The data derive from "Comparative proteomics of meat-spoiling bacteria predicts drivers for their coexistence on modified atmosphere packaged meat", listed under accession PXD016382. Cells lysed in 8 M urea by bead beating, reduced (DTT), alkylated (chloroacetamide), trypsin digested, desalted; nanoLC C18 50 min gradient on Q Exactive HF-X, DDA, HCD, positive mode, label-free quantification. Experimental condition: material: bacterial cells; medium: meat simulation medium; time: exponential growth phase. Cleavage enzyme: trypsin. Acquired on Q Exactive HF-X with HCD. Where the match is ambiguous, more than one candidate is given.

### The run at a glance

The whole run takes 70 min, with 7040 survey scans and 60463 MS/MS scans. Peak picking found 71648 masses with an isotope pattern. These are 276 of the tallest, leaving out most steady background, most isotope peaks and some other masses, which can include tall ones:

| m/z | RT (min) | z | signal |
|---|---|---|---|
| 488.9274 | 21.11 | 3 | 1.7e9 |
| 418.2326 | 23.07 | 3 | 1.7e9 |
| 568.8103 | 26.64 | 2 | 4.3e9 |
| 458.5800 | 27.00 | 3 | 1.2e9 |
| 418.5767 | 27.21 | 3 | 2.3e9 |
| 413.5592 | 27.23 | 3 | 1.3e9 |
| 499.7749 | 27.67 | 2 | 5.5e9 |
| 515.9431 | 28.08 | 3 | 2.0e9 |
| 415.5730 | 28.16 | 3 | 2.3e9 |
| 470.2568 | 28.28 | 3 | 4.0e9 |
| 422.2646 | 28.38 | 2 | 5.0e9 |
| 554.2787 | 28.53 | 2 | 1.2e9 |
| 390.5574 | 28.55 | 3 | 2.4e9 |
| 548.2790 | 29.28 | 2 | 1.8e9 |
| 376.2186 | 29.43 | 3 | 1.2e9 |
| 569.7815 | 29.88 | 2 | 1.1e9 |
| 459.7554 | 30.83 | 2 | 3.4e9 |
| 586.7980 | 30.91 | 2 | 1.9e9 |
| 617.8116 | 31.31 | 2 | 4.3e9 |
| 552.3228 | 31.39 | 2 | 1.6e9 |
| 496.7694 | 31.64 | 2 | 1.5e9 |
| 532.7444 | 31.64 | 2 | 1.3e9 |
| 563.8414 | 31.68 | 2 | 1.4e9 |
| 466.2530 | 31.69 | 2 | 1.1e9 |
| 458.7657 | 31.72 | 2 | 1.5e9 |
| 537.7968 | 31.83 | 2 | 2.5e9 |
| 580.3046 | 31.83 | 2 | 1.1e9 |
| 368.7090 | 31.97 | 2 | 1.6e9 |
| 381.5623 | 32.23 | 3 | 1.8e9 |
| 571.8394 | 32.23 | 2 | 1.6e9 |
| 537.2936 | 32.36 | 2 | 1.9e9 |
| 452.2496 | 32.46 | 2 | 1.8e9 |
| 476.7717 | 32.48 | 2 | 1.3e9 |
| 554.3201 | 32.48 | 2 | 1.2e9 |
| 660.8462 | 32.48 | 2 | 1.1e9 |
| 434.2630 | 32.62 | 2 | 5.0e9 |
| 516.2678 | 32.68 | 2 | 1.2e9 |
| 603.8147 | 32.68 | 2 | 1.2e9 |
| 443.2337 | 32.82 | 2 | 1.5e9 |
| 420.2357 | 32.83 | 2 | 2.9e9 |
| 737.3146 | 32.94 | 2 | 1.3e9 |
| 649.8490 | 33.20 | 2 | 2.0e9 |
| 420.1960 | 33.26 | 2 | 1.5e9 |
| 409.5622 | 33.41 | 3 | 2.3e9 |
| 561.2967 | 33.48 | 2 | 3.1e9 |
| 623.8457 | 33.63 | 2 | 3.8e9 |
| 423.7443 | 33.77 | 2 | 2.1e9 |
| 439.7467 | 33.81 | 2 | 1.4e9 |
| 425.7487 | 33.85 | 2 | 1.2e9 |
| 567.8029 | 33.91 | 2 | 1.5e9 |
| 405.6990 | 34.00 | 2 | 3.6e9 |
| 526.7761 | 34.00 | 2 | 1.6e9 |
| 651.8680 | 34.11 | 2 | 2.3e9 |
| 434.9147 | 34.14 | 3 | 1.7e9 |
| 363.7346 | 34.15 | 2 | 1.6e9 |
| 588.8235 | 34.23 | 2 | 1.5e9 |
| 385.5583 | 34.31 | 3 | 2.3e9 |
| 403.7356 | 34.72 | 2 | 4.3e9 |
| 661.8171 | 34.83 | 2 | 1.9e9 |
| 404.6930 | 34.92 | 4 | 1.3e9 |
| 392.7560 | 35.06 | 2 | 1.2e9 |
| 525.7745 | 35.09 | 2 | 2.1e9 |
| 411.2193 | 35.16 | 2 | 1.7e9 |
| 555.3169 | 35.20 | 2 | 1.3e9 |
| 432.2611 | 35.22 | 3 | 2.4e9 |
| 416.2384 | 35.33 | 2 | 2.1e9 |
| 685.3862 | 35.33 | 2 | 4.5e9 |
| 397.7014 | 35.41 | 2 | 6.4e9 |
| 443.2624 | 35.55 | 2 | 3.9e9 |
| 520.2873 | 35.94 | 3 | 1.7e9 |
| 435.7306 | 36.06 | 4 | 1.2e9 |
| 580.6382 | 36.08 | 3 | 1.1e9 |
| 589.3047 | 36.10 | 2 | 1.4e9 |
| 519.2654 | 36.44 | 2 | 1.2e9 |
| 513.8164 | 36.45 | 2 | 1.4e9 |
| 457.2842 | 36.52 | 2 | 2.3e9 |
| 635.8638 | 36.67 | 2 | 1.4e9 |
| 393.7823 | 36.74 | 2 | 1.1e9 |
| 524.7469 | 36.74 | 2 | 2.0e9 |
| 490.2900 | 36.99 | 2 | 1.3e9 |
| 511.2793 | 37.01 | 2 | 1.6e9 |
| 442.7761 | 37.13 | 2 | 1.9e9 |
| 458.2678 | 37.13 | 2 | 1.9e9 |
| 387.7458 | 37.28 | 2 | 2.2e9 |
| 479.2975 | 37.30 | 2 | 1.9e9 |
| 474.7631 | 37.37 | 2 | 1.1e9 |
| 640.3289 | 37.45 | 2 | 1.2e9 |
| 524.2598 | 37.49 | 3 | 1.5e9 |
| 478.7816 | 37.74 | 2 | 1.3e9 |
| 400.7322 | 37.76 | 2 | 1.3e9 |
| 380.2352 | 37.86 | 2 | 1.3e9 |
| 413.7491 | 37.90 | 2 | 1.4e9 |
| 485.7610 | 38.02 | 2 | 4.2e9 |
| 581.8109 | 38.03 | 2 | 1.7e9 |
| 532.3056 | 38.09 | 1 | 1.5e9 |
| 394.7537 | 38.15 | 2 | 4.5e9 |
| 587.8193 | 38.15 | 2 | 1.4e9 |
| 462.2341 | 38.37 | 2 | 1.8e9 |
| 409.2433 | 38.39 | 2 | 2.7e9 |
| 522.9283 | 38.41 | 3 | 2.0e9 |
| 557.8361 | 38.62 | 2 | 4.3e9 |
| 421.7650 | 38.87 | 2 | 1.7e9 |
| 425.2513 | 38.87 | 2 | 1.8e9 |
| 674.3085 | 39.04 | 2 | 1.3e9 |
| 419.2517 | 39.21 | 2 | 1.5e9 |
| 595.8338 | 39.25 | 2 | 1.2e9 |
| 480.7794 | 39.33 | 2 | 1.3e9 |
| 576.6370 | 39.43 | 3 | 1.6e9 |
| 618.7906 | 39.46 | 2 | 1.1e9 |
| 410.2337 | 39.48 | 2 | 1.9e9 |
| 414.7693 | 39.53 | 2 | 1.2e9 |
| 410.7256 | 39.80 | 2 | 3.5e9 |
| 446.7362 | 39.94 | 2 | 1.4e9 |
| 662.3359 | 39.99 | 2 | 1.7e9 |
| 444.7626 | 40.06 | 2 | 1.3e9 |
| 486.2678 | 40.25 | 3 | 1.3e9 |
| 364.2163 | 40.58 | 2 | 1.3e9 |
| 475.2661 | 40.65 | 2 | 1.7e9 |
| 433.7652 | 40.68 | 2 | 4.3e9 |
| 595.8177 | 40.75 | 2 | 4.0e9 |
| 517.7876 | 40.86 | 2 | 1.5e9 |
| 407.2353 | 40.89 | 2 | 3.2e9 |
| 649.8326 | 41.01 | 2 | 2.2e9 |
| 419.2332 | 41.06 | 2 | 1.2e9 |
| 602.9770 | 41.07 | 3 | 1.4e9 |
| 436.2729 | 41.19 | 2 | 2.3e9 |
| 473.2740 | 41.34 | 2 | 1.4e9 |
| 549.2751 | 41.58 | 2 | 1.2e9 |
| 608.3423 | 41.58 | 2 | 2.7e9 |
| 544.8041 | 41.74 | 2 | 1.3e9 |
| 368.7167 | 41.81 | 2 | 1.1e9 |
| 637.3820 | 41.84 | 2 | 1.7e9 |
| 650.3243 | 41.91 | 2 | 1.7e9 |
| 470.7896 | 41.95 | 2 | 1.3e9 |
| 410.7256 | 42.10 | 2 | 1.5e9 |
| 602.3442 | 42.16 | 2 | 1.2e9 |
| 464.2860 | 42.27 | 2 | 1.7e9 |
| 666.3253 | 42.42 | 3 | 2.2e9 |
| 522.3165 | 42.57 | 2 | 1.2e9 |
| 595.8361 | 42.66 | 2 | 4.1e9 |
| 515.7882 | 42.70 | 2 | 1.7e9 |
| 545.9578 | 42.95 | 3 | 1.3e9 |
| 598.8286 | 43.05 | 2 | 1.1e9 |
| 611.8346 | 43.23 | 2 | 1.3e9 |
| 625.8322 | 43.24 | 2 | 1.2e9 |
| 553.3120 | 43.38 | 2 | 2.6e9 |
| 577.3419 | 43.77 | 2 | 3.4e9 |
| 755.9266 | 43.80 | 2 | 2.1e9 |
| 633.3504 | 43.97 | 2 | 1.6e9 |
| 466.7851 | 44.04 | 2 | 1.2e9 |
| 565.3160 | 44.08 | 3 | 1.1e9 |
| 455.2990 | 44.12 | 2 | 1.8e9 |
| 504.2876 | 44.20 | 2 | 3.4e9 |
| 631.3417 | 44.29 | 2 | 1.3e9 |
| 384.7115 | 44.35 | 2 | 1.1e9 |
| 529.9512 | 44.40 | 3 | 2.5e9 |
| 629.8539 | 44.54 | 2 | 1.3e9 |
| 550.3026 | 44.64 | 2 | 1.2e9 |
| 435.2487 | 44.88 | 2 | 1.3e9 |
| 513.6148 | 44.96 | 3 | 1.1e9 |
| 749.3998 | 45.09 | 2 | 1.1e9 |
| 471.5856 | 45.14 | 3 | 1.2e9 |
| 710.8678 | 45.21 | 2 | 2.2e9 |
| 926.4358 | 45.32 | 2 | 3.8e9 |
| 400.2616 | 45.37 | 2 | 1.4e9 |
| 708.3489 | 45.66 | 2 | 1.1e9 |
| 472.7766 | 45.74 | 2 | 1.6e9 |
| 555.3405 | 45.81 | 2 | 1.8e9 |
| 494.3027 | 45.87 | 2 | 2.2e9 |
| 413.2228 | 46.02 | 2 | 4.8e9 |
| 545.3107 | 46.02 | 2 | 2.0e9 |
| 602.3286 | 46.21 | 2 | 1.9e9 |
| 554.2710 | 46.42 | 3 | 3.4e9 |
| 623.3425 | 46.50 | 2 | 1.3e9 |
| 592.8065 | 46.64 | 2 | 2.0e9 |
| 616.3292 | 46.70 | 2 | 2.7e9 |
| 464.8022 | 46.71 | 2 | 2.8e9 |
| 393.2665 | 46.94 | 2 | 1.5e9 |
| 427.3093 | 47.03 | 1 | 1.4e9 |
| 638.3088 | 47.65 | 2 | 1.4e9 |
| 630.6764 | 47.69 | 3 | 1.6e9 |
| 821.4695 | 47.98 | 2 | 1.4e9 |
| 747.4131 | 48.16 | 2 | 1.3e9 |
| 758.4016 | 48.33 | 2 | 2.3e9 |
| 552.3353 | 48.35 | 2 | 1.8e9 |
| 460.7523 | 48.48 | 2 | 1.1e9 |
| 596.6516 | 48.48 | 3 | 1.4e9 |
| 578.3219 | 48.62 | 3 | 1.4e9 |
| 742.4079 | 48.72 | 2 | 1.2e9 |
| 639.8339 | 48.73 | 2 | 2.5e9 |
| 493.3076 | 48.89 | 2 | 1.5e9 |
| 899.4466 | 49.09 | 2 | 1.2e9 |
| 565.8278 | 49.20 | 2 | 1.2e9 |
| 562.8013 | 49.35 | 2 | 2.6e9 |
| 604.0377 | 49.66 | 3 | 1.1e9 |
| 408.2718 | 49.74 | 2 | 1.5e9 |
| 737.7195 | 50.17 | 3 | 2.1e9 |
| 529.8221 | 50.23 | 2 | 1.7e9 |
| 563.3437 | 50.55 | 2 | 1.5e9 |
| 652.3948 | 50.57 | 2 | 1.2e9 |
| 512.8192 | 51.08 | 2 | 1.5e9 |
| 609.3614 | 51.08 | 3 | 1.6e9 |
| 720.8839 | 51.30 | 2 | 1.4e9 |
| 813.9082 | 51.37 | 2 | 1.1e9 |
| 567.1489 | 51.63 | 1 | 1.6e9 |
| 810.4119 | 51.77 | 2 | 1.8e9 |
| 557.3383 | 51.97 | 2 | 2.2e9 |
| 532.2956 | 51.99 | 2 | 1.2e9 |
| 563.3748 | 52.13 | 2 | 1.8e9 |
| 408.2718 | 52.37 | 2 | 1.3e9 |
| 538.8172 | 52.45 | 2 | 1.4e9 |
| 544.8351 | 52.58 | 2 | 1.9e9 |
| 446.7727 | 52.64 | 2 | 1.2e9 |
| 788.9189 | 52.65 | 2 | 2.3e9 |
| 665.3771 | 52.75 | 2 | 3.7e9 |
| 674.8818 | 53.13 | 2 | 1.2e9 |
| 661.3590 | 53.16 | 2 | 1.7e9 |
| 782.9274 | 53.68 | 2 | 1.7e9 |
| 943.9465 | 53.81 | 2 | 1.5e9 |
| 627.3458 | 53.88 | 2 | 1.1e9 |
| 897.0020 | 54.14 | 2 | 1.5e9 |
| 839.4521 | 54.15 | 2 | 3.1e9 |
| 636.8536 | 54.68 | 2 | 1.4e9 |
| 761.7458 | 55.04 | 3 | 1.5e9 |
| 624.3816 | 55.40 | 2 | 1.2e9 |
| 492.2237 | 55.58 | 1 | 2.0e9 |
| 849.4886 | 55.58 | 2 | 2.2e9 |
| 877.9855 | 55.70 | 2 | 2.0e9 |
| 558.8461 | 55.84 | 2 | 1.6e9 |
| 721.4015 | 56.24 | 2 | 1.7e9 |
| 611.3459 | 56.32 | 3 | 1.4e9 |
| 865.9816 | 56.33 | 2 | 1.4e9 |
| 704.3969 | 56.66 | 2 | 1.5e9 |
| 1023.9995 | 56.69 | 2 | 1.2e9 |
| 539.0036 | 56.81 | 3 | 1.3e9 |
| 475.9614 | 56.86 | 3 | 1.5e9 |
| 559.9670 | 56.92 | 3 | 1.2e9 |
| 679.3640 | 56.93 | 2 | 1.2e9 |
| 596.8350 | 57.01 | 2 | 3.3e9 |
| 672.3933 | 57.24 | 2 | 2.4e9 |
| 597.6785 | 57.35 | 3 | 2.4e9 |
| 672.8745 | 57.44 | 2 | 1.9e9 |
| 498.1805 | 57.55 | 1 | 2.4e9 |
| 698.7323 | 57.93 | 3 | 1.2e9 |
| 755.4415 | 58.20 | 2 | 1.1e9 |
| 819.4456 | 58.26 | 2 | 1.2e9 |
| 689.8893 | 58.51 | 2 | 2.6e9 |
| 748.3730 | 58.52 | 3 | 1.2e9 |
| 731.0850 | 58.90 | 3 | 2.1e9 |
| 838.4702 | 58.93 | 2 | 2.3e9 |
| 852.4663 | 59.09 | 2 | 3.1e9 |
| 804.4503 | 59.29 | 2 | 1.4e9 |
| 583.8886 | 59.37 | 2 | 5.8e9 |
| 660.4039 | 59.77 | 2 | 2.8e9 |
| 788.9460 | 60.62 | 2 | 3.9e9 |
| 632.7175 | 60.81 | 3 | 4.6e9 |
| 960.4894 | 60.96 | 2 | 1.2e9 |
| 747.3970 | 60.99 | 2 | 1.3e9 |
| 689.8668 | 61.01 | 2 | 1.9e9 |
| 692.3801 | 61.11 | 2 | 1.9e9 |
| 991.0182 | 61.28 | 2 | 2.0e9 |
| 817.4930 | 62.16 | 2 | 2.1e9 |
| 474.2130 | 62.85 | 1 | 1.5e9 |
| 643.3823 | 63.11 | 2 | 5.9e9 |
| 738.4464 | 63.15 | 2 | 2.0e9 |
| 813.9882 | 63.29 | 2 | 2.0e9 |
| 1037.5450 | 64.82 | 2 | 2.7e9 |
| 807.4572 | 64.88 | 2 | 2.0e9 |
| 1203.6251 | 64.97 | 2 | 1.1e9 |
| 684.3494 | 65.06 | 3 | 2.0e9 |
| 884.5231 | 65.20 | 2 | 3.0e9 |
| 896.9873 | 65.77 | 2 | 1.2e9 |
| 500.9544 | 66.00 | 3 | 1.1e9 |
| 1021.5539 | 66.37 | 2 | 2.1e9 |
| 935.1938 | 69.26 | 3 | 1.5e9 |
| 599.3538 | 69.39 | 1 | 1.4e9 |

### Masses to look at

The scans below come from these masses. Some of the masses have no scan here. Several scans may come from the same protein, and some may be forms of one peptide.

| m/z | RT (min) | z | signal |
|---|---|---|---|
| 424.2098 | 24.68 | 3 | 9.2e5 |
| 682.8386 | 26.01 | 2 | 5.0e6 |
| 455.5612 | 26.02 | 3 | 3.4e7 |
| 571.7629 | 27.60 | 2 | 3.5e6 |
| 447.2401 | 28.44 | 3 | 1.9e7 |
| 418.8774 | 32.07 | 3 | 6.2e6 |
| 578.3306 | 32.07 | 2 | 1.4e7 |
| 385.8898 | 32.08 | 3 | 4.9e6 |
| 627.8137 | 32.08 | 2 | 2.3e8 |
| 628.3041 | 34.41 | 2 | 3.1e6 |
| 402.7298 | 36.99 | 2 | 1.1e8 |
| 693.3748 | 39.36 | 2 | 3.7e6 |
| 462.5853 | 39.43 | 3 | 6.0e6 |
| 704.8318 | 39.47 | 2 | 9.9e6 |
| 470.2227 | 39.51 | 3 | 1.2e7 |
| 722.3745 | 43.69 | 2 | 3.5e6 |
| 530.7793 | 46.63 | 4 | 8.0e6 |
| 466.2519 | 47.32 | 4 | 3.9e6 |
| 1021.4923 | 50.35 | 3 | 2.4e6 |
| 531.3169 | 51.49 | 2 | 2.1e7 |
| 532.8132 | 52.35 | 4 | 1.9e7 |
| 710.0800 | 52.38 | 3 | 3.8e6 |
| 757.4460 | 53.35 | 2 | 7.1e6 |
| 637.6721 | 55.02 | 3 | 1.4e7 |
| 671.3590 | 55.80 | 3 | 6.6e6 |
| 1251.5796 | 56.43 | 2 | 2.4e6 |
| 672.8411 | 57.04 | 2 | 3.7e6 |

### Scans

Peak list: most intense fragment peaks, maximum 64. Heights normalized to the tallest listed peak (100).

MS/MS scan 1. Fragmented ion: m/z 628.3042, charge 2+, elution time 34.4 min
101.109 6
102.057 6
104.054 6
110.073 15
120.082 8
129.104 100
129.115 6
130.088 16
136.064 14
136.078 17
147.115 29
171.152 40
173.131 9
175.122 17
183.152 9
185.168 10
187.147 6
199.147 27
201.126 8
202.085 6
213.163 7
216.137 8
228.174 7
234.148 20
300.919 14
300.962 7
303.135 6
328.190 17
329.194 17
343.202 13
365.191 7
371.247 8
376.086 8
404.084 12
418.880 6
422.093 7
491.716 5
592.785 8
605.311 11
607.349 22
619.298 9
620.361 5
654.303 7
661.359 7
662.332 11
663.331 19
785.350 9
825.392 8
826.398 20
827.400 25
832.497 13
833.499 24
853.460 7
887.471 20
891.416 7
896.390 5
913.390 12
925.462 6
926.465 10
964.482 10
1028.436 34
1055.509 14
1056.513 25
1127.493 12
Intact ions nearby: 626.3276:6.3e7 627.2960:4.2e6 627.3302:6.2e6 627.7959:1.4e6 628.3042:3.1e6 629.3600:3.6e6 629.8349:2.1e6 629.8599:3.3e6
Sequences that fit: {"KVN[Deamidated]QMMSAMSK": "99%"}
Source protein: UPF0154 protein CNY62_12735 (CNY62_12735, A0A1D2KTL0)
Peak identities:
mz,ion
147.115,y_1+
234.148,y_2+
365.191,y_3+
654.303,y_6+
785.350,y_7+
1028.436,y_9+
1127.493,y_10+
228.174,b_2+
343.202,b_3+
891.416,b_8+
129.104,y_1-H2O+
130.088,y_1-NH3+
216.137,y_2-H2O+
896.390,y_8-NH3+
101.109,a_1+
619.298,prec-H2O++
104.054,imm M

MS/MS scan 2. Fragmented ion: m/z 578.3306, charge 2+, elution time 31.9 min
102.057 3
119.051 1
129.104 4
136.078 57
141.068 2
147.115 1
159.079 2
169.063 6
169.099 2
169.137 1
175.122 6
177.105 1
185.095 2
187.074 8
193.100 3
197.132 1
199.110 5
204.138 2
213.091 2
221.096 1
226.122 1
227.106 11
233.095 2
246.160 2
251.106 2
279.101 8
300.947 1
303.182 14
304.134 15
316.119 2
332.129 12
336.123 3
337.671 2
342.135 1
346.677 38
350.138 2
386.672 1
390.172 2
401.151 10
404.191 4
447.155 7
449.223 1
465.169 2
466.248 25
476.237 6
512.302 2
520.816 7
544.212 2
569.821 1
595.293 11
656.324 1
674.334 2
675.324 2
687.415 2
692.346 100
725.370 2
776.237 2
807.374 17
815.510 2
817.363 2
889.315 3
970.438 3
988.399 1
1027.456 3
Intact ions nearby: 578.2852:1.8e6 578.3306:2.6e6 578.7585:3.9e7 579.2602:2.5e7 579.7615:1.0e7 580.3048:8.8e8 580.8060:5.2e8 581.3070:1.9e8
Sequences that fit: {"DPQKLEQLGK": "90%"}
Source protein: Gfo/Idh/MocA family oxidoreductase (CNY62_00460, A0A1D2KSX1)
Peak identities:
mz,ion
147.115,y_1+
204.138,y_2+
687.415,y_6+
815.510,y_7+
520.816,y_9++
213.091,b_2+
129.104,y_1-H2O+
512.302,y_9-NH3++
185.095,a_2+
569.821,prec-NH3++
102.057,imm E

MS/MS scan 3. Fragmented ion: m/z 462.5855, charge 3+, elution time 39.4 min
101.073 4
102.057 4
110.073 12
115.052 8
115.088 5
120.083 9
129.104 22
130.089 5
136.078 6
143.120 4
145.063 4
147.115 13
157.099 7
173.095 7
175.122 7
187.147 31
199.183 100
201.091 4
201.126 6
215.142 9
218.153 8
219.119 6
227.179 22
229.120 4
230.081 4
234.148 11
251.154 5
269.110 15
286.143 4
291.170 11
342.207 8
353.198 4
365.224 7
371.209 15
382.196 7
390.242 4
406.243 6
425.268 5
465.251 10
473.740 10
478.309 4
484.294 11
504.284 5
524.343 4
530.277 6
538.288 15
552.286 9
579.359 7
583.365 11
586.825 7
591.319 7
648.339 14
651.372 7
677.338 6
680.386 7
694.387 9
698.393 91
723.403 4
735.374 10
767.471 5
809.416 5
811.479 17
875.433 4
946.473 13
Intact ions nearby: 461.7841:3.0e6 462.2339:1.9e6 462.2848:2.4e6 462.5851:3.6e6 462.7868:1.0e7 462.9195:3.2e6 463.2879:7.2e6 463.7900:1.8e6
Sequences that fit: {"MHIVGLSGSNVGSK": "99%"}
Source protein: NAD(P)H-dependent oxidoreductase (CNY62_03520, A0A1D2KBC5)
Peak identities:
mz,ion
147.115,y_1+
234.148,y_2+
291.170,y_3+
390.242,y_4+
504.284,y_5+
591.319,y_6+
648.339,y_7+
735.374,y_8+
269.110,b_2+
382.196,b_3+
538.288,b_5+
651.372,b_6+
129.104,y_1-H2O+
130.089,y_1-NH3+
110.073,imm H
Probable co-eluting peptide: GGDDTLFAK [z=2] - b_2+ 115.052, y_2+ 218.153, b_3+ 230.081, y_3+ 365.224, y_4+ 478.309, y_5+ 579.359, y_6+ 694.387, y_7+ 809.416

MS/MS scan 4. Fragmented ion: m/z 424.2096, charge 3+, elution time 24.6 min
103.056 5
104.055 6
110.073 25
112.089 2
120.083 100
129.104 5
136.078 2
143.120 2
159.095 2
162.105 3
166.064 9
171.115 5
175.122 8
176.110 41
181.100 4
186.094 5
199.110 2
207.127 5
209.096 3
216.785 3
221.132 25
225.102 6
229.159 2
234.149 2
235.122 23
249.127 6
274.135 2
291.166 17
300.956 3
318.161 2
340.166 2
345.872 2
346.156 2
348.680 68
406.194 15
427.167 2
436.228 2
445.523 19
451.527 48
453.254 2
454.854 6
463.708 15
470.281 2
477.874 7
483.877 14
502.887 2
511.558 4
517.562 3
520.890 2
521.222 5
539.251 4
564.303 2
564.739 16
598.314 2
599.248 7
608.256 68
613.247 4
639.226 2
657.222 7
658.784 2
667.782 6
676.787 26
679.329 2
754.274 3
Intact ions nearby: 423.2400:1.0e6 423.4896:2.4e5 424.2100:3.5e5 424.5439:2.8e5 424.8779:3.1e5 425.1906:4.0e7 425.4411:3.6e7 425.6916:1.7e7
Sequences that fit: {"KVNQMMSAM[Oxidation]SK": "60%", "KVNQM[Oxidation]MSAMSK": "15%", "KVNQMM[Oxidation]SAMSK": "10%"}
Source protein: UPF0154 protein CNY62_12735 (CNY62_12735, A0A1D2KTL0)
Peak identities for the leading candidate:
mz,ion
234.149,y_2+
539.251,y_5+
470.281,b_4+
453.254,b_4-NH3+
104.055,imm M

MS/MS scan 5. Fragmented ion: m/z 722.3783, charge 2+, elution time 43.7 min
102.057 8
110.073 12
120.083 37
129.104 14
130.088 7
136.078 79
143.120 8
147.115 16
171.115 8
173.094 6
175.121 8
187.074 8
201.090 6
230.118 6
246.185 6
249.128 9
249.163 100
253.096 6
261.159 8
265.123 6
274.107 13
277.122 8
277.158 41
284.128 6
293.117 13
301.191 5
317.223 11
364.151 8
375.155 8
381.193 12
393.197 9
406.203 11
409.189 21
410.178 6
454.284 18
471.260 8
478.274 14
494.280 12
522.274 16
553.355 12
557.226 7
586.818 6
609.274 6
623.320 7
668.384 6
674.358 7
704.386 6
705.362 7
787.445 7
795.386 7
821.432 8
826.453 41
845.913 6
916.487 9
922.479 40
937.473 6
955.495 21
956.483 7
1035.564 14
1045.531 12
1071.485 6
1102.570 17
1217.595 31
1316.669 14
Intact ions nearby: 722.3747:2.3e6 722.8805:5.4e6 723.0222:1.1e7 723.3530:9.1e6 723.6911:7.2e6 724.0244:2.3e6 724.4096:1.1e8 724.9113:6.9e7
Sequences that fit: {"GVDHITVITDSMR": "99%"}
Source protein: N-acetylglucosamine-6-phosphate deacetylase (nagA, A0A1D2LZL7)
Peak identities:
mz,ion
175.121,y_1+
393.197,y_3+
609.274,y_5+
821.432,y_7+
922.479,y_8+
1035.564,y_9+
586.818,y_10++
409.189,b_4+
522.274,b_5+
623.320,b_6+
704.386,b_7-H2O+
129.104,a_2+
381.193,a_4+
494.280,a_5+
110.073,imm H
Probable co-eluting peptide: LYEATSGEVDFEGTDVHAVK [z=3] - y_1+ 147.115, y_2+ 246.185, b_2+ 277.158, y_3+ 317.223, b_3+ 406.203, y_4+ 454.284, y_5+ 553.355, y_6+ 668.384, y_8+ 826.453, y_9+ 955.495, y_10+ 1102.570, y_11+ 1217.595, y_12+ 1316.669

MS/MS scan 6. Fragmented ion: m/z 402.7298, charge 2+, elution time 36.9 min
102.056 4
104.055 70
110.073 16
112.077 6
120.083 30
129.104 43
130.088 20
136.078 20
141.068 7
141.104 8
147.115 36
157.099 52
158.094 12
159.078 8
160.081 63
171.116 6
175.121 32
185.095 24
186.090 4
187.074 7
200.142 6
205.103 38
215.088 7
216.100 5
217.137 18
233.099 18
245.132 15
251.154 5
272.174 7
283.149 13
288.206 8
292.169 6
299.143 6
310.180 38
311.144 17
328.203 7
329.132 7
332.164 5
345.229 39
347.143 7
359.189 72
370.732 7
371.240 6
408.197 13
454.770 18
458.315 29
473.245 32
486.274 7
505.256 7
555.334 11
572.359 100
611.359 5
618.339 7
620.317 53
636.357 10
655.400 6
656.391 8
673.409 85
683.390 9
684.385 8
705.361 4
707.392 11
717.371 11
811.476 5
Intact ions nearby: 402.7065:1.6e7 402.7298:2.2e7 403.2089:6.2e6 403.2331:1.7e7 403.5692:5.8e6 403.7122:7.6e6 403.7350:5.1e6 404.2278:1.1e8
Sequences that fit: {"MTNLGIR": "99%"}
Source protein: L-proline betaine and betonicine ABC transporter (Permease) (opuAB, A0A2X0RKQ5)
Peak identities:
mz,ion
175.121,y_1+
288.206,y_2+
345.229,y_3+
458.315,y_4+
572.359,y_5+
673.409,y_6+
233.099,b_2+
347.143,b_3+
158.094,y_1-NH3+
328.203,y_3-NH3+
555.334,y_5-NH3+
655.400,y_6-H2O+
215.088,b_2-H2O+
329.132,b_3-H2O+
205.103,a_2+
104.055,imm M

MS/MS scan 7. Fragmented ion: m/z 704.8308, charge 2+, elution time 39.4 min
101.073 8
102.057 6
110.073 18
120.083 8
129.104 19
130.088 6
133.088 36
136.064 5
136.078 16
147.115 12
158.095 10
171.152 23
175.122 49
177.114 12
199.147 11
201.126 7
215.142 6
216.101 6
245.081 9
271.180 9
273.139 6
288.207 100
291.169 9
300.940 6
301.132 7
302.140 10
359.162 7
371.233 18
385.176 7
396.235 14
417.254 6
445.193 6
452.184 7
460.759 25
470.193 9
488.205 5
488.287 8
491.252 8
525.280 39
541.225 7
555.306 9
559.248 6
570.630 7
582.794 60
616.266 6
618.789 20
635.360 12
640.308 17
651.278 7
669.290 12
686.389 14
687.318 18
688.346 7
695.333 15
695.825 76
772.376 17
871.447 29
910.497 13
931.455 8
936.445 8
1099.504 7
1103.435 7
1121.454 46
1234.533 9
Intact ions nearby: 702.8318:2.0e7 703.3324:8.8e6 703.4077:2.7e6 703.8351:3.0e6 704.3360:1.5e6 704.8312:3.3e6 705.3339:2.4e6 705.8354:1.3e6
Sequences that fit: {"EDDEERFAELR": "99%"}
Source protein: Glutaredoxin (BTBSAS_140013, A0A1D2K7X3)
Peak identities:
mz,ion
175.122,y_1+
288.207,y_2+
417.254,y_3+
488.287,y_4+
635.360,y_5+
396.235,y_6++
460.759,y_7++
525.280,y_8++
582.794,y_9++
640.308,y_10++
245.081,b_2+
1121.454,b_9+
1234.533,b_10+
158.095,y_1-NH3+
271.180,y_2-NH3+
452.184,b_7-H2O++
1103.435,b_9-H2O+
102.057,a_1+
695.825,prec-H2O++
120.083,imm F

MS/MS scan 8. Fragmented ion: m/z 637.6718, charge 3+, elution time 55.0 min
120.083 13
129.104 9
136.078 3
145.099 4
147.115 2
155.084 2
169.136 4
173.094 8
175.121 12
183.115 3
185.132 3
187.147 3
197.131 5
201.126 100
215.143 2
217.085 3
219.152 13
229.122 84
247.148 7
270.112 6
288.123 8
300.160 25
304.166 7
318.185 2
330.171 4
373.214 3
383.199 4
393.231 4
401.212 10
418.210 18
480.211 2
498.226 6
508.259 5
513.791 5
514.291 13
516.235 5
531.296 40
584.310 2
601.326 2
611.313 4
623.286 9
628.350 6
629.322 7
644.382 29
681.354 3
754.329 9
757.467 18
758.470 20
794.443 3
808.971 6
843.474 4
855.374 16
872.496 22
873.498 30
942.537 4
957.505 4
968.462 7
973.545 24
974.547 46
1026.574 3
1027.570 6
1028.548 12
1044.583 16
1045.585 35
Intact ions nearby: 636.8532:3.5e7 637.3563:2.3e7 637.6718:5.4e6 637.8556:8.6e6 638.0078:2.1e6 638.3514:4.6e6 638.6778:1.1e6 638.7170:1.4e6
Sequences that fit: {"LKDGTLAGSVLTMDDAFR selected as M+1": "90%"}
Source protein: N-acetylglucosamine-6-phosphate deacetylase (nagA, A0A1D2LZL7)
Peak identities:
mz,ion
175.121,y_1+
393.231,y_3+
508.259,y_4+
623.286,y_5+
754.329,y_6+
855.374,y_7+
968.462,y_8+
843.474,b_9+
942.537,b_10+
120.083,imm F

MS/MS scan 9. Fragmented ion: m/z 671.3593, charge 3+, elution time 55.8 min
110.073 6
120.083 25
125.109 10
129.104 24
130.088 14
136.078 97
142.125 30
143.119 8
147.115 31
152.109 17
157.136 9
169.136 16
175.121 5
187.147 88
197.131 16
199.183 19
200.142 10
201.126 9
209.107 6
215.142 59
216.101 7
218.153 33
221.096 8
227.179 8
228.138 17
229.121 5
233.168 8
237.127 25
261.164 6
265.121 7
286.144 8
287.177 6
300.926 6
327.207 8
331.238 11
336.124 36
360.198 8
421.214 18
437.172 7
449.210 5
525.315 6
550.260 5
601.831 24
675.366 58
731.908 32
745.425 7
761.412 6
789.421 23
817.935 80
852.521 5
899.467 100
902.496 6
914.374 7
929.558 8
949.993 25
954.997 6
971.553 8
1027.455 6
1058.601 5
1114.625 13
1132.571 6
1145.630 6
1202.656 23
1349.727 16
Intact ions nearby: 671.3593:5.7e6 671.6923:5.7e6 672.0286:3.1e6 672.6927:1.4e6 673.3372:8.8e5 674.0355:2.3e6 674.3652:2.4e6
Sequences that fit: {"LTYGDIFGSEALREEIAK": "99%"}
Source protein: Aminotransferase (BTBSAS_250014, A0A2X0S2I4)
Peak identities:
mz,ion
147.115,y_1+
218.153,y_2+
331.238,y_3+
745.425,y_6+
929.558,y_8+
1058.601,y_9+
1145.630,y_10+
1202.656,y_11+
601.831,y_11++
1349.727,y_12+
675.366,y_12++
731.908,y_13++
789.421,y_14++
817.935,y_15++
899.467,y_16++
949.993,y_17++
215.142,b_2+
550.260,b_5+
129.104,y_1-H2O+
130.088,y_1-NH3+
200.142,y_2-H2O+
201.126,y_2-NH3+
197.131,b_2-H2O+
360.198,b_3-H2O+
187.147,a_2+
221.096,internal YG
229.121,internal DI
233.168,internal IF-CO
237.127,internal TY-CO
261.164,internal IF
265.121,internal TY
286.144,internal GDI
336.124,internal YGD
437.172,internal TYGD
449.210,internal YGDI
120.083,imm F
136.078,imm Y

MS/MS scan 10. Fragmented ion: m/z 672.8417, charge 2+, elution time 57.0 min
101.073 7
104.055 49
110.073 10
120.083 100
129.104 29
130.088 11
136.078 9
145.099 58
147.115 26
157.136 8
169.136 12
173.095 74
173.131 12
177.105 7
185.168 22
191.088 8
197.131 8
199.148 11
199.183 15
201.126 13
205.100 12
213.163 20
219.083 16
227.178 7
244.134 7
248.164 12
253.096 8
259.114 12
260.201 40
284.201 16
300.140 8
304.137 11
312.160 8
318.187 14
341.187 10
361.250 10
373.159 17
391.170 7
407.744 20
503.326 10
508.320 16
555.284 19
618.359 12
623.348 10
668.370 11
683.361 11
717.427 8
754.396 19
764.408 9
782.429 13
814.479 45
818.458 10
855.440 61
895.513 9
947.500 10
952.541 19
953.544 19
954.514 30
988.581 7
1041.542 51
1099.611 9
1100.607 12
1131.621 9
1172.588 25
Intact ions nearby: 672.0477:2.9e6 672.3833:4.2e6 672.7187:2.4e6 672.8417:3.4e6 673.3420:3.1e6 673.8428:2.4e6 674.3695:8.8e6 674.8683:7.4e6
Sequences that fit: {"TAMSVTMDFLTK": "99%"}
Source protein: NAD(P)H-dependent oxidoreductase (CNY62_03520, A0A1D2KBC5)
Peak identities:
mz,ion
147.115,y_1+
248.164,y_2+
361.250,y_3+
508.320,y_4+
623.348,y_5+
754.396,y_6+
855.440,y_7+
954.514,y_8+
1041.542,y_9+
1172.588,y_10+
173.095,b_2+
304.137,b_3+
391.170,b_4+
129.104,y_1-H2O+
130.088,y_1-NH3+
373.159,b_4-H2O+
145.099,a_2+
173.131,internal VT-CO
191.088,internal MS-CO
201.126,internal VT
219.083,internal MS
104.055,imm M
120.083,imm F
Probable co-eluting peptide: FGLIHDVLGFTPVDKDLK [z=3] - b_2+ 205.100, y_2+ 260.201, b_3+ 318.187, y_4+ 503.326, y_5+ 618.359, b_6+ 683.361, y_6+ 717.427, b_7+ 782.429, y_7+ 814.479, b_8+ 895.513, b_9+ 952.541, b_10+ 1099.611

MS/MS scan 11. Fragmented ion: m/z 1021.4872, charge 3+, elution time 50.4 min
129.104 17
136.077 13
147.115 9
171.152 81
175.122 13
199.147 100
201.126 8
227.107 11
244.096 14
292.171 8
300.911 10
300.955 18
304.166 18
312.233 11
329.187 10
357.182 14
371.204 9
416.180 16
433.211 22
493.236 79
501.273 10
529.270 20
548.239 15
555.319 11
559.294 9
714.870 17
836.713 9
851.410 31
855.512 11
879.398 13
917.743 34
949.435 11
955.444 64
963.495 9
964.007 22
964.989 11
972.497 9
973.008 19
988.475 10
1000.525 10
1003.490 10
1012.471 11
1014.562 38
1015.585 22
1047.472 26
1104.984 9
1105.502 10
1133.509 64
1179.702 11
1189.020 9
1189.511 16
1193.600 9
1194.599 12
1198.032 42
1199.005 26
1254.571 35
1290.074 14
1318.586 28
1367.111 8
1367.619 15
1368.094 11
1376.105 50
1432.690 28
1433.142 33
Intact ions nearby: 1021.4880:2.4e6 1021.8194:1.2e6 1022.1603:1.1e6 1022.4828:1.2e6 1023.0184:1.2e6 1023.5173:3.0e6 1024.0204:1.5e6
Sequences that fit: {"VVLN[Deamidated]GALEGDYNDHIEFINREDDEER": "90%"}
Source protein: Glutaredoxin (BTBSAS_140013, A0A1D2K7X3)
Peak identities:
mz,ion
175.122,y_1+
304.166,y_2+
433.211,y_3+
548.239,y_4+
851.410,y_13++
1047.472,y_16++
1104.984,y_17++
1133.509,y_18++
1198.032,y_19++
1254.571,y_20++
1290.074,y_21++
1318.586,y_22++
1376.105,y_23++
917.743,y_23+++
955.444,y_24+++
199.147,b_2+
312.233,b_3+
555.319,b_6+
416.180,y_3-NH3+
1189.020,y_19-H2O++
1189.511,y_19-NH3++
1367.111,y_23-H2O++
1367.619,y_23-NH3++
171.152,a_2+
244.096,internal N[Deamidated]GA
357.182,internal LN[Deamidated]GA
136.077,imm Y

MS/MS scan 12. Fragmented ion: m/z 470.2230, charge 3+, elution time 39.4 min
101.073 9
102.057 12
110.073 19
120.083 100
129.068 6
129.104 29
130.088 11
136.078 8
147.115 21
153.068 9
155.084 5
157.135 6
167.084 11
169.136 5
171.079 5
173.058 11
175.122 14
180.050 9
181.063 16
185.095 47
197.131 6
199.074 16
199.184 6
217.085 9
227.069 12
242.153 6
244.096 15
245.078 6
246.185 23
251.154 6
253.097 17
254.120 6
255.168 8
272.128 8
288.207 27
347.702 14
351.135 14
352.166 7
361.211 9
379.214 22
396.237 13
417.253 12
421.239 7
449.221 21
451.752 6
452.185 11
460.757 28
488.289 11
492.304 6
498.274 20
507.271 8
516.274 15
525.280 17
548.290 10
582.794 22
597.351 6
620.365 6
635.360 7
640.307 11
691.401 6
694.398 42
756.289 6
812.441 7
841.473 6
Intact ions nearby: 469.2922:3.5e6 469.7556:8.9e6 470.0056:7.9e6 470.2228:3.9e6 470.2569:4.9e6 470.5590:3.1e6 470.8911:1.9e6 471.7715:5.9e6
Same neutral mass as scan 7, in a different charge state and at about the same time. Recurring here: that scan's y_3+, y_4+, y_5+, y_6++, y_7++, y_8++, y_9++ and y_10++.
Sequences that fit: {"EDDEERFAELR": "99%"}
Source protein: Glutaredoxin (BTBSAS_140013, A0A1D2K7X3)
Peak identities:
mz,ion
175.122,y_1+
288.207,y_2+
417.253,y_3+
488.289,y_4+
635.360,y_5+
396.237,y_6++
460.757,y_7++
525.280,y_8++
582.794,y_9++
640.307,y_10++
245.078,b_2+
451.752,y_7-H2O++
516.274,y_8-H2O++
227.069,b_2-H2O+
756.289,b_6-H2O+
452.185,b_7-H2O++
102.057,a_1+
217.085,a_2+
120.083,imm F
Probable co-eluting peptide: LQHLQATDGAFPVHDVK [z=4] - y_1+ 147.115, b_2+ 242.153, y_2+ 246.185, y_3+ 361.211, b_3+ 379.214, y_4+ 498.274, b_6+ 691.401, y_6+ 694.398, y_7+ 841.473

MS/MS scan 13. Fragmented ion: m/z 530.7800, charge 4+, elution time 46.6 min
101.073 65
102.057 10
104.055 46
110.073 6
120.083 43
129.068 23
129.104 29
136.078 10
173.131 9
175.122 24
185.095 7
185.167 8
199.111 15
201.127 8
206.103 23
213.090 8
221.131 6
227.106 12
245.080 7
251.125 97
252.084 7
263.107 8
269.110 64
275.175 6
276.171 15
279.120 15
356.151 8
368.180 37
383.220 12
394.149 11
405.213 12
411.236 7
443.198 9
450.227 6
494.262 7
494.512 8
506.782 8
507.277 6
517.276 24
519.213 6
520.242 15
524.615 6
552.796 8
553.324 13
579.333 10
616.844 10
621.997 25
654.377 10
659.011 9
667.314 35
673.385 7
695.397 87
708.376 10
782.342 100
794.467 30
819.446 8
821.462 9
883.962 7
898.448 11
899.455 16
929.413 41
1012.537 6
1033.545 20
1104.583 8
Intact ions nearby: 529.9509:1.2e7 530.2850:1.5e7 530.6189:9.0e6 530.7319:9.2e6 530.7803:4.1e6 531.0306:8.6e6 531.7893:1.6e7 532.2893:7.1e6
Sequences that fit: {"GAQPEEYIKAPDLEEFKR": "99%"}
Source protein: N-acetylglucosamine-6-phosphate deacetylase (nagA, A0A1D2LZL7)
Peak identities:
mz,ion
175.122,y_1+
579.333,y_4+
708.376,y_5+
821.462,y_6+
411.236,y_6++
1033.545,y_8+
517.276,y_8++
1104.583,y_9+
552.796,y_9++
616.844,y_10++
673.385,y_11++
819.446,y_13++
883.962,y_14++
621.997,y_15+++
129.068,b_2+
101.073,a_2+
356.151,internal PEE
519.213,internal PEEY
102.057,imm E
120.083,imm F
136.078,imm Y
Probable co-eluting peptide: MFDFDETR [z=2] - y_2+ 276.171, b_2+ 279.120, b_3+ 394.149, y_3+ 405.213, y_4+ 520.242, y_5+ 667.314, y_6+ 782.342, y_7+ 929.413

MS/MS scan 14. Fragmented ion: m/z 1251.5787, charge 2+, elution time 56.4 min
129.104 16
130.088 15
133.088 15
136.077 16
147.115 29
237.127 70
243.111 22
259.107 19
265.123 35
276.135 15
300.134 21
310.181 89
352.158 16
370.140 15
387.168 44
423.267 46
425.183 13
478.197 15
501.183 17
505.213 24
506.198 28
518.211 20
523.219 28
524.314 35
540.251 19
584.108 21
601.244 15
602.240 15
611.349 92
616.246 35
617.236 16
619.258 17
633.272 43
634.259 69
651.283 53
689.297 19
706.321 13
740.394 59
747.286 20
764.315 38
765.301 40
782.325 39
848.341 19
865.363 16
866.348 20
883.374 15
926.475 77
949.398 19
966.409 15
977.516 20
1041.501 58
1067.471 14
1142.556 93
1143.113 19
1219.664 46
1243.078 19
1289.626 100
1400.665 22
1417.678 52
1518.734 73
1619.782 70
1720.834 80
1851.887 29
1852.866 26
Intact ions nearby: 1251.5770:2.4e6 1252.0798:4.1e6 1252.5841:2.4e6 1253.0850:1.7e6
Sequences that fit: {"TYSGNQMTTTQFTDWESTLYK": "99%"}
Source protein: Gfo/Idh/MocA family oxidoreductase (CNY62_00460, A0A1D2KSX1)
Peak identities:
mz,ion
147.115,y_1+
310.181,y_2+
423.267,y_3+
524.314,y_4+
611.349,y_5+
740.394,y_6+
926.475,y_7+
1041.501,y_8+
1142.556,y_9+
1289.626,y_10+
1417.678,y_11+
1518.734,y_12+
1619.782,y_13+
1720.834,y_14+
1851.887,y_15+
265.123,b_2+
352.158,b_3+
523.219,b_5+
651.283,b_6+
782.325,b_7+
883.374,b_8+
129.104,y_1-H2O+
130.088,y_1-NH3+
1400.665,y_11-NH3+
505.213,b_5-H2O+
506.198,b_5-NH3+
633.272,b_6-H2O+
634.259,b_6-NH3+
764.315,b_7-H2O+
765.301,b_7-NH3+
865.363,b_8-H2O+
866.348,b_8-NH3+
966.409,b_9-H2O+
1067.471,b_10-H2O+
237.127,a_2+
243.111,internal NQ
259.107,internal SGN
300.134,internal GNQ
387.168,internal SGNQ
136.077,imm Y

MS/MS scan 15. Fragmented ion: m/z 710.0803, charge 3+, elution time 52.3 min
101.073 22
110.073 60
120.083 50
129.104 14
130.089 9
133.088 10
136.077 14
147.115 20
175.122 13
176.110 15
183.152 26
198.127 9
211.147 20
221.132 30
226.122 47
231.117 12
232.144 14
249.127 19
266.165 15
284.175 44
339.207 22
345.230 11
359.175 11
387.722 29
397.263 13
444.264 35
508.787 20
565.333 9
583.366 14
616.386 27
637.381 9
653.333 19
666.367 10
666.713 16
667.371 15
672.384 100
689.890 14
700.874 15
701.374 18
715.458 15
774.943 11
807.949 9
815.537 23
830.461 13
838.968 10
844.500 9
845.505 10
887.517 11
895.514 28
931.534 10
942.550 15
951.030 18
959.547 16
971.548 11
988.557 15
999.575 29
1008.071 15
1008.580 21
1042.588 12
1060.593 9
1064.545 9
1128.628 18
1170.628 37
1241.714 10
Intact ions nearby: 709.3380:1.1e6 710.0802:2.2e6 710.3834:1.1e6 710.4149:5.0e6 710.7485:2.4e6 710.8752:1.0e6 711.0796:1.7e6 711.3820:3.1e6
Sequences that fit: {"IPQIQGIHLEGPYVSVIHK": "99%"}
Source protein: N-acetylglucosamine-6-phosphate deacetylase (nagA, A0A1D2LZL7)
Peak identities:
mz,ion
147.115,y_1+
284.175,y_2+
397.263,y_3+
583.366,y_5+
845.505,y_7+
942.550,y_8+
999.575,y_9+
1128.628,y_10+
1241.714,y_11+
689.890,y_12++
774.943,y_14++
838.968,y_15++
895.514,y_16++
959.547,y_17++
1008.071,y_18++
672.384,y_18+++
211.147,b_2+
339.207,b_3+
637.381,b_6+
887.517,b_8+
444.264,b_8++
565.333,b_10++
129.104,y_1-H2O+
130.089,y_1-NH3+
266.165,y_2-H2O+
830.461,y_15-NH3++
951.030,y_17-NH3++
807.949,b_15-H2O++
183.152,a_2+
101.073,imm Q
110.073,imm H
136.077,imm Y
1008.580,y_18++ M+1

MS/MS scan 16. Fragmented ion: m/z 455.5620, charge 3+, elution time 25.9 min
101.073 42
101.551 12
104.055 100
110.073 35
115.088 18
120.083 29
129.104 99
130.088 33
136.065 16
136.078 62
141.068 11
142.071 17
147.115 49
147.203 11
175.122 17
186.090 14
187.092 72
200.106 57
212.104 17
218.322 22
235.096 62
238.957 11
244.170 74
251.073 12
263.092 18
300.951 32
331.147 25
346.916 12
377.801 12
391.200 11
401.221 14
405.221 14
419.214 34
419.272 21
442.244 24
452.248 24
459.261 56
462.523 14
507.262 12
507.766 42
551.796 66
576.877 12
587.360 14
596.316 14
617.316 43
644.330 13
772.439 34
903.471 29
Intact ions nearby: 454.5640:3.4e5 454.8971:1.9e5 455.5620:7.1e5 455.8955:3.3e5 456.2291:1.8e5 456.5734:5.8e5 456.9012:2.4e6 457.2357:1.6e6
Sequences that fit: {"MMAQMGQKPSQK": "99%"}
Source protein: UPF0154 protein CNY62_12735 (CNY62_12735, A0A1D2KTL0)
Peak identities:
mz,ion
147.115,y_1+
459.261,y_4+
587.360,y_5+
772.439,y_7+
452.248,y_8++
551.796,y_10++
617.316,y_11++
263.092,b_2+
129.104,y_1-H2O+
130.088,y_1-NH3+
507.766,y_9-NH3++
235.096,a_2+
331.147,internal MAQ
101.073,imm Q
104.055,imm M

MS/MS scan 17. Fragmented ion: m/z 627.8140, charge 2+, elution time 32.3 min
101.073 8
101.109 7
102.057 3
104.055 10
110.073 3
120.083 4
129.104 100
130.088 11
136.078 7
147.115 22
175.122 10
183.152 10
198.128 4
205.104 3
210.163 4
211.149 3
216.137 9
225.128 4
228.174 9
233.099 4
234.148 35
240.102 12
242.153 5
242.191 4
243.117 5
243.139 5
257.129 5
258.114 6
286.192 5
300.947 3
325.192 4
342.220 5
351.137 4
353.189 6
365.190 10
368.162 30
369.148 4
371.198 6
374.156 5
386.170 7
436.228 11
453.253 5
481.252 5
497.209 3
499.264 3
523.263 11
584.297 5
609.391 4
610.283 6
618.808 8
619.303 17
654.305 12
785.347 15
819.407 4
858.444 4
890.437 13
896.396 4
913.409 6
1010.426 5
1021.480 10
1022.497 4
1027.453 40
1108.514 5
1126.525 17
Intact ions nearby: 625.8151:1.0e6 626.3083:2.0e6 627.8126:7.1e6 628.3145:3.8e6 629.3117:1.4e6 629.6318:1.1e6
Relative to scan 1, this peptide measures about 0.98 Da lighter. Shared peaks include scan 1's b_2+, y_1+, y_2+, y_3+, y_6+ and y_7+. Moved by the same mass: that scan's b_3+ to 342.220, b_8+ to 890.437, y_9+ to 1027.453, y_10+ to 1126.525.
Sequences that fit: {"KVNQMMSAMSK": "99%"}
Source protein: UPF0154 protein CNY62_12735 (CNY62_12735, A0A1D2KTL0)
Peak identities:
mz,ion
147.115,y_1+
234.148,y_2+
365.190,y_3+
436.228,y_4+
523.263,y_5+
654.305,y_6+
785.347,y_7+
913.409,y_8+
1027.453,y_9+
1126.525,y_10+
228.174,b_2+
342.220,b_3+
890.437,b_8+
1021.480,b_9+
1108.514,b_10+
129.104,y_1-H2O+
130.088,y_1-NH3+
216.137,y_2-H2O+
1010.426,y_9-NH3+
210.163,b_2-H2O+
211.149,b_2-NH3+
325.192,b_3-NH3+
453.253,b_4-NH3+
584.297,b_5-NH3+
101.109,a_1+
618.808,prec-H2O++
619.303,prec-NH3++
374.156,internal NQM
101.073,imm Q
104.055,imm M

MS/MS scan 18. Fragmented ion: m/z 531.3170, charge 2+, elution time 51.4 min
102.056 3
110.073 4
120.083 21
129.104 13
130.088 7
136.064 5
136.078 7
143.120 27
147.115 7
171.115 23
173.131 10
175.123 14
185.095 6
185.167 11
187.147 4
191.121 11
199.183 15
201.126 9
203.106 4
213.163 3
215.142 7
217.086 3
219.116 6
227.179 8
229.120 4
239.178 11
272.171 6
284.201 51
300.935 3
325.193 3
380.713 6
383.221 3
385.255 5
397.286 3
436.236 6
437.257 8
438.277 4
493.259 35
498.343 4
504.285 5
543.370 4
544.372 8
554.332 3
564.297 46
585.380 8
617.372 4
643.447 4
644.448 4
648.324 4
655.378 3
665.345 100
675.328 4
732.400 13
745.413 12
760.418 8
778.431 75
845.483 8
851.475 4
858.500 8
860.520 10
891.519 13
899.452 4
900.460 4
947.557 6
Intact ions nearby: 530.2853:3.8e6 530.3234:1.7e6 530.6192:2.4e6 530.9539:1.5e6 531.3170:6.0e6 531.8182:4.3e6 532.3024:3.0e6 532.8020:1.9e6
Sequences that fit: {"GLILTAGFNR": "99%"}
Source protein: Gfo/Idh/MocA family oxidoreductase (CNY62_00460, A0A1D2KSX1)
Peak identities:
mz,ion
175.123,y_1+
436.236,y_3+
493.259,y_4+
564.297,y_5+
665.345,y_6+
778.431,y_7+
891.519,y_8+
171.115,b_2+
284.201,b_3+
397.286,b_4+
648.324,y_6-NH3+
760.418,y_7-H2O+
380.713,y_7-H2O++
437.257,y_8-H2O++
143.120,a_2+
187.147,internal LT-CO
199.183,internal LI-CO
215.142,internal LT
227.179,internal LI
120.083,imm F

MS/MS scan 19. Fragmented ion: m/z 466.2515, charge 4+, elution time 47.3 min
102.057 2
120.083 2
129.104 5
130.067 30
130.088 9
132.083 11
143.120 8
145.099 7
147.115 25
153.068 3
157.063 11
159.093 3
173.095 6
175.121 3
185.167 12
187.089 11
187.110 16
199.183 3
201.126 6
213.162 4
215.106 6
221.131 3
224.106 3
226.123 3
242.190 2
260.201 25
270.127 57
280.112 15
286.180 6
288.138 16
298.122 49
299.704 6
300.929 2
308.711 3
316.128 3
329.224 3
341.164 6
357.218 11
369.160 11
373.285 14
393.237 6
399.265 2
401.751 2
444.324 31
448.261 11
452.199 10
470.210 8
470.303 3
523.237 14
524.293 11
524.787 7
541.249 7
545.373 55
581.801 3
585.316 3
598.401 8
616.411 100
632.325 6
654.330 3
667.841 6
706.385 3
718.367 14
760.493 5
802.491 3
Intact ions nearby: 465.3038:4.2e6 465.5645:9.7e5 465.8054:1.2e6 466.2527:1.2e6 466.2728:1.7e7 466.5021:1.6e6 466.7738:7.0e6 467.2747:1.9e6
Sequences that fit: {"LVDVTATDFRPFSTHR": "90%"}
Source protein: tRNA (guanine-N(1)-)-methyltransferase (trmD, A0A1D2LVN2)
Peak identities:
mz,ion
175.121,y_1+
581.801,y_9++
632.325,y_10++
667.841,y_11++
718.367,y_12++
213.162,b_2+
185.167,a_2+
120.083,imm F

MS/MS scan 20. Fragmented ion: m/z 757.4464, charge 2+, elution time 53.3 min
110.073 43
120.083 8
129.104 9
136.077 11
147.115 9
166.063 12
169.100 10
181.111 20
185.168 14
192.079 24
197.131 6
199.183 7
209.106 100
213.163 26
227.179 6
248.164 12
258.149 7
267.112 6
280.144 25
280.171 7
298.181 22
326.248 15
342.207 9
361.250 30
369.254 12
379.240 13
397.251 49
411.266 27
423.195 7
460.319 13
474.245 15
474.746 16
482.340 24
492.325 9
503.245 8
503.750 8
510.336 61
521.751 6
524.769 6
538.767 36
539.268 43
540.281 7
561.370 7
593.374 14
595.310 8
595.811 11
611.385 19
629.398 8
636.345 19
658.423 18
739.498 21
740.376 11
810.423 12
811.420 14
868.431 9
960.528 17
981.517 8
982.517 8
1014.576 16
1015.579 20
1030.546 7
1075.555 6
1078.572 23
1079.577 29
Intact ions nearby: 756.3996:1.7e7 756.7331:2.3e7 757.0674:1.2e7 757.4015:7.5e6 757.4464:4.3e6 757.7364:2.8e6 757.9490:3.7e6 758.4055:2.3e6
Sequences that fit: {"VILLDPAGVPYTQK": "90%"}
Source protein: tRNA (guanine-N(1)-)-methyltransferase (trmD, A0A1D2LVN2)
Peak identities:
mz,ion
147.115,y_1+
636.345,y_5+
960.528,y_9+
1075.555,y_10+
213.163,b_2+
326.248,b_3+
129.104,y_1-H2O+
258.149,y_2-NH3+
185.168,a_2+
136.077,imm Y

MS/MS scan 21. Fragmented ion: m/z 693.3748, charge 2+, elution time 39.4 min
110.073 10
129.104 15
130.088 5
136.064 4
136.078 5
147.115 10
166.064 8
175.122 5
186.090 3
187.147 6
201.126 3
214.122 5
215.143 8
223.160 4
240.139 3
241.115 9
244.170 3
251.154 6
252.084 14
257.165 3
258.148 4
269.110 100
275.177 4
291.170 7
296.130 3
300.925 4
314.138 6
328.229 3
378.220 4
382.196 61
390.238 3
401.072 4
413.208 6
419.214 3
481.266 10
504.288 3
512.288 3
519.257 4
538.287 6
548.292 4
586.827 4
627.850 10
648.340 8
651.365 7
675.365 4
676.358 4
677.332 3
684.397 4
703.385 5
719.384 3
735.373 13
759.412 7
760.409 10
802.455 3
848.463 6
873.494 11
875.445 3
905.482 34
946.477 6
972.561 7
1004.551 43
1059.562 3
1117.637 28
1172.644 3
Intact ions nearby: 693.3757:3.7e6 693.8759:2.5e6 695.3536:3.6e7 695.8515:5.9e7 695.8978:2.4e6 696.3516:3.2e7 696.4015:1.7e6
Same neutral mass as scan 3, at another charge and at about the same time. The peaks in common include scan 3's b_3+, b_5+, y_1+, y_3+, y_4+, y_5+, y_7+ and y_8+.
Sequences that fit: {"MHIVGLSGSNVGSK": "99%"}
Source protein: NAD(P)H-dependent oxidoreductase (CNY62_03520, A0A1D2KBC5)
Peak identities:
mz,ion
147.115,y_1+
291.170,y_3+
390.238,y_4+
504.288,y_5+
648.340,y_7+
735.373,y_8+
848.463,y_9+
905.482,y_10+
1004.551,y_11+
1117.637,y_12+
627.850,y_13++
269.110,b_2+
382.196,b_3+
481.266,b_4+
538.287,b_5+
548.292,b_11++
129.104,y_1-H2O+
130.088,y_1-NH3+
241.115,a_2+
201.126,internal LS
214.122,internal NV
223.160,internal HI-CO
240.139,internal GLS-H2O
251.154,internal HI
258.148,internal GLS
110.073,imm H

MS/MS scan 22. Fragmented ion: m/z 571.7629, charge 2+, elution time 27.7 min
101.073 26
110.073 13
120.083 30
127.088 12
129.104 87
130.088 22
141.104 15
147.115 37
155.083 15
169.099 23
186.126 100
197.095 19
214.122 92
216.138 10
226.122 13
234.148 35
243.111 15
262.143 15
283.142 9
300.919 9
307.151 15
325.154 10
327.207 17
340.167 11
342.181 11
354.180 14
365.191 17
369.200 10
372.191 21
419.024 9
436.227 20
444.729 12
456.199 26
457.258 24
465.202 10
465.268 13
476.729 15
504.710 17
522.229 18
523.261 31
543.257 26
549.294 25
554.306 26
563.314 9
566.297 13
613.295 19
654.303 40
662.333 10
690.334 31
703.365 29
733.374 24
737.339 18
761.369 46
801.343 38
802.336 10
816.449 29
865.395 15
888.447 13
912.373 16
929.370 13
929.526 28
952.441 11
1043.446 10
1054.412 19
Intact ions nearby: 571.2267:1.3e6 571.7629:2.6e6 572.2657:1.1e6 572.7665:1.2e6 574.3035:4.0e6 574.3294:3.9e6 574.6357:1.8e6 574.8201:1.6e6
Relative to scan 17, this peptide measures about 112.10 Da lighter. Shared peaks include scan 17's y_1+, y_2+, y_3+, y_4+, y_5+ and y_6+.
Sequences that fit: {"VNQM[Oxidation]MSAMSK": "98%"}
Source protein: UPF0154 protein CNY62_12735 (CNY62_12735, A0A1D2KTL0)
Peak identities:
mz,ion
147.115,y_1+
234.148,y_2+
365.191,y_3+
436.227,y_4+
523.261,y_5+
654.303,y_6+
801.343,y_7+
465.202,y_8++
1043.446,y_9+
522.229,y_9++
214.122,b_2+
342.181,b_3+
129.104,y_1-H2O+
130.088,y_1-NH3+
216.138,y_2-H2O+
737.339,y_7-CH4SO+
912.373,y_8-NH3+
456.199,y_8-H2O++
197.095,b_2-NH3+
325.154,b_3-NH3+
186.126,a_2+
101.073,imm Q
Probable co-eluting peptide: REGEAFAPGANPM[Oxidation]HGR [z=3] - b_5+ 543.257, y_5+ 613.295, b_6+ 690.334, b_7+ 761.369

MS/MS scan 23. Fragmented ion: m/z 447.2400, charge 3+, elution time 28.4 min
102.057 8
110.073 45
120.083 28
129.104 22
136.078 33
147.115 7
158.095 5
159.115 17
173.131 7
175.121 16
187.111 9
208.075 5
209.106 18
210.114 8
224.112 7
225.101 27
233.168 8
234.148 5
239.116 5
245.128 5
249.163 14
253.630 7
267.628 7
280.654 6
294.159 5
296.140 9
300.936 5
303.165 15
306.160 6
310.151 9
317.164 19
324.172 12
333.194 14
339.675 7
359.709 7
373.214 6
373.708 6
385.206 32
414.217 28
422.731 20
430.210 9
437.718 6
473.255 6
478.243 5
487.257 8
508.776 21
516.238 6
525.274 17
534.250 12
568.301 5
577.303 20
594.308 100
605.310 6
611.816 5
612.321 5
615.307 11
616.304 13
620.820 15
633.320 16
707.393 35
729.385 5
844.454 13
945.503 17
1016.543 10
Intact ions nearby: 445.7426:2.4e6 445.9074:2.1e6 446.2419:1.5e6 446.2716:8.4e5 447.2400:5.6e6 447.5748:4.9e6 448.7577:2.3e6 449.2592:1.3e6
Sequences that fit: {"VSHATHLFNASR": "99%"}
Source protein: N-acetylglucosamine-6-phosphate deacetylase (nagA, A0A1D2LZL7)
Peak identities:
mz,ion
175.121,y_1+
333.194,y_3+
594.308,y_5+
707.393,y_6+
844.454,y_7+
422.731,y_7++
945.503,y_8+
473.255,y_8++
1016.543,y_9+
508.776,y_9++
577.303,y_10++
385.206,y_10+++
620.820,y_11++
187.111,b_2+
324.172,b_3+
633.320,b_6+
317.164,b_6++
373.708,b_7++
158.095,y_1-NH3+
245.128,y_2-NH3+
430.210,y_4-NH3+
414.217,y_7-NH3++
568.301,y_10-H2O++
611.816,y_11-H2O++
306.160,b_3-H2O+
478.243,b_5-H2O+
615.307,b_6-H2O+
159.115,a_2+
209.106,internal HA
225.101,internal SH
239.116,internal TH
296.140,internal SHA
110.073,imm H
120.083,imm F
612.321,y_11-H2O++ M+1

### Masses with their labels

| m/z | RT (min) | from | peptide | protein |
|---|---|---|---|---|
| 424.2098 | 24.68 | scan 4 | KVNQMMSAM[Oxidation]SK (site uncertain) | UPF0154 protein CNY62_12735 (A0A1D2KTL0) |
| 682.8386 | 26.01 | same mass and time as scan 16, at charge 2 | MMAQMGQKPSQK | UPF0154 protein CNY62_12735 (A0A1D2KTL0) |
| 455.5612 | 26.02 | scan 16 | MMAQMGQKPSQK | UPF0154 protein CNY62_12735 (A0A1D2KTL0) |
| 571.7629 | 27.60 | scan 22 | VNQM[Oxidation]MSAMSK | UPF0154 protein CNY62_12735 (A0A1D2KTL0) |
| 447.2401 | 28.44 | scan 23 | VSHATHLFNASR | nagA |
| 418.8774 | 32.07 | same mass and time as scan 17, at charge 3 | KVNQMMSAMSK | UPF0154 protein CNY62_12735 (A0A1D2KTL0) |
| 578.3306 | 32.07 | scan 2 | DPQKLEQLGK | Gfo/Idh/MocA family oxidoreductase (A0A1D2KSX1) |
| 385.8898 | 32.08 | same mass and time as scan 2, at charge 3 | DPQKLEQLGK | Gfo/Idh/MocA family oxidoreductase (A0A1D2KSX1) |
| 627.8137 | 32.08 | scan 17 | KVNQMMSAMSK | UPF0154 protein CNY62_12735 (A0A1D2KTL0) |
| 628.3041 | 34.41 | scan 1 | KVN[Deamidated]QMMSAMSK | UPF0154 protein CNY62_12735 (A0A1D2KTL0) |
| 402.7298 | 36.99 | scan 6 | MTNLGIR | opuAB |
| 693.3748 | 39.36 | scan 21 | MHIVGLSGSNVGSK | NAD(P)H-dependent oxidoreductase (A0A1D2KBC5) |
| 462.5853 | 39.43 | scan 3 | MHIVGLSGSNVGSK | NAD(P)H-dependent oxidoreductase (A0A1D2KBC5) |
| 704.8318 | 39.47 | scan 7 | EDDEERFAELR | Glutaredoxin (A0A1D2K7X3) |
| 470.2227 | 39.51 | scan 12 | EDDEERFAELR | Glutaredoxin (A0A1D2K7X3) |
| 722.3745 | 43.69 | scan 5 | GVDHITVITDSMR | nagA |
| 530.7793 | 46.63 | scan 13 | GAQPEEYIKAPDLEEFKR | nagA |
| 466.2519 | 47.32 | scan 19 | LVDVTATDFRPFSTHR | trmD |
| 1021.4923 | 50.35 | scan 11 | VVLN[Deamidated]GALEGDYNDHIEFINREDDEER | Glutaredoxin (A0A1D2K7X3) |
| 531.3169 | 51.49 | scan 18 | GLILTAGFNR | Gfo/Idh/MocA family oxidoreductase (A0A1D2KSX1) |
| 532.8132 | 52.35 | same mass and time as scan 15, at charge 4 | IPQIQGIHLEGPYVSVIHK | nagA |
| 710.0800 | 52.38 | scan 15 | IPQIQGIHLEGPYVSVIHK | nagA |
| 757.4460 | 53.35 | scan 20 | VILLDPAGVPYTQK | trmD |
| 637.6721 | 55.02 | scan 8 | LKDGTLAGSVLTMDDAFR selected as M+1 | nagA |
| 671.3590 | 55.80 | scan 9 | LTYGDIFGSEALREEIAK | Aminotransferase (A0A2X0S2I4) |
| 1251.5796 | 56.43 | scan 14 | TYSGNQMTTTQFTDWESTLYK | Gfo/Idh/MocA family oxidoreductase (A0A1D2KSX1) |
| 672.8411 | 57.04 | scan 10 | TAMSVTMDFLTK | NAD(P)H-dependent oxidoreductase (A0A1D2KBC5) |

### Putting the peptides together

- Scans 1, 4, 16, 17 and 22: 3 peptides of UPF0154 protein CNY62_12735 (CNY62_12735, A0A1D2KTL0). These scans cover residues 47-69 of its 86 residues.
- Scans 2, 14 and 18: 3 peptides of Gfo/Idh/MocA family oxidoreductase (CNY62_00460, A0A1D2KSX1). These scans cover residues 36-45, 114-123 and 240-260 of its 303 residues.
- Scans 3, 10 and 21: 2 peptides of NAD(P)H-dependent oxidoreductase (CNY62_03520, A0A1D2KBC5). These scans cover residues 1-14 and 17-28 of its 188 residues.
- Scans 5, 8, 13, 15 and 23: 5 peptides of N-acetylglucosamine-6-phosphate deacetylase (nagA, A0A1D2LZL7). These scans cover residues 120-156, 208-219, 262-274 and 299-316 of its 381 residues.
- Scans 7, 11 and 12: 2 peptides of Glutaredoxin (BTBSAS_140013, A0A1D2K7X3). These scans cover residues 21-51 of its 89 residues.
- Scans 19 and 20: 2 peptides of tRNA (guanine-N(1)-)-methyltransferase (trmD, A0A1D2LVN2). These scans cover residues 30-45 and 83-96 of its 249 residues.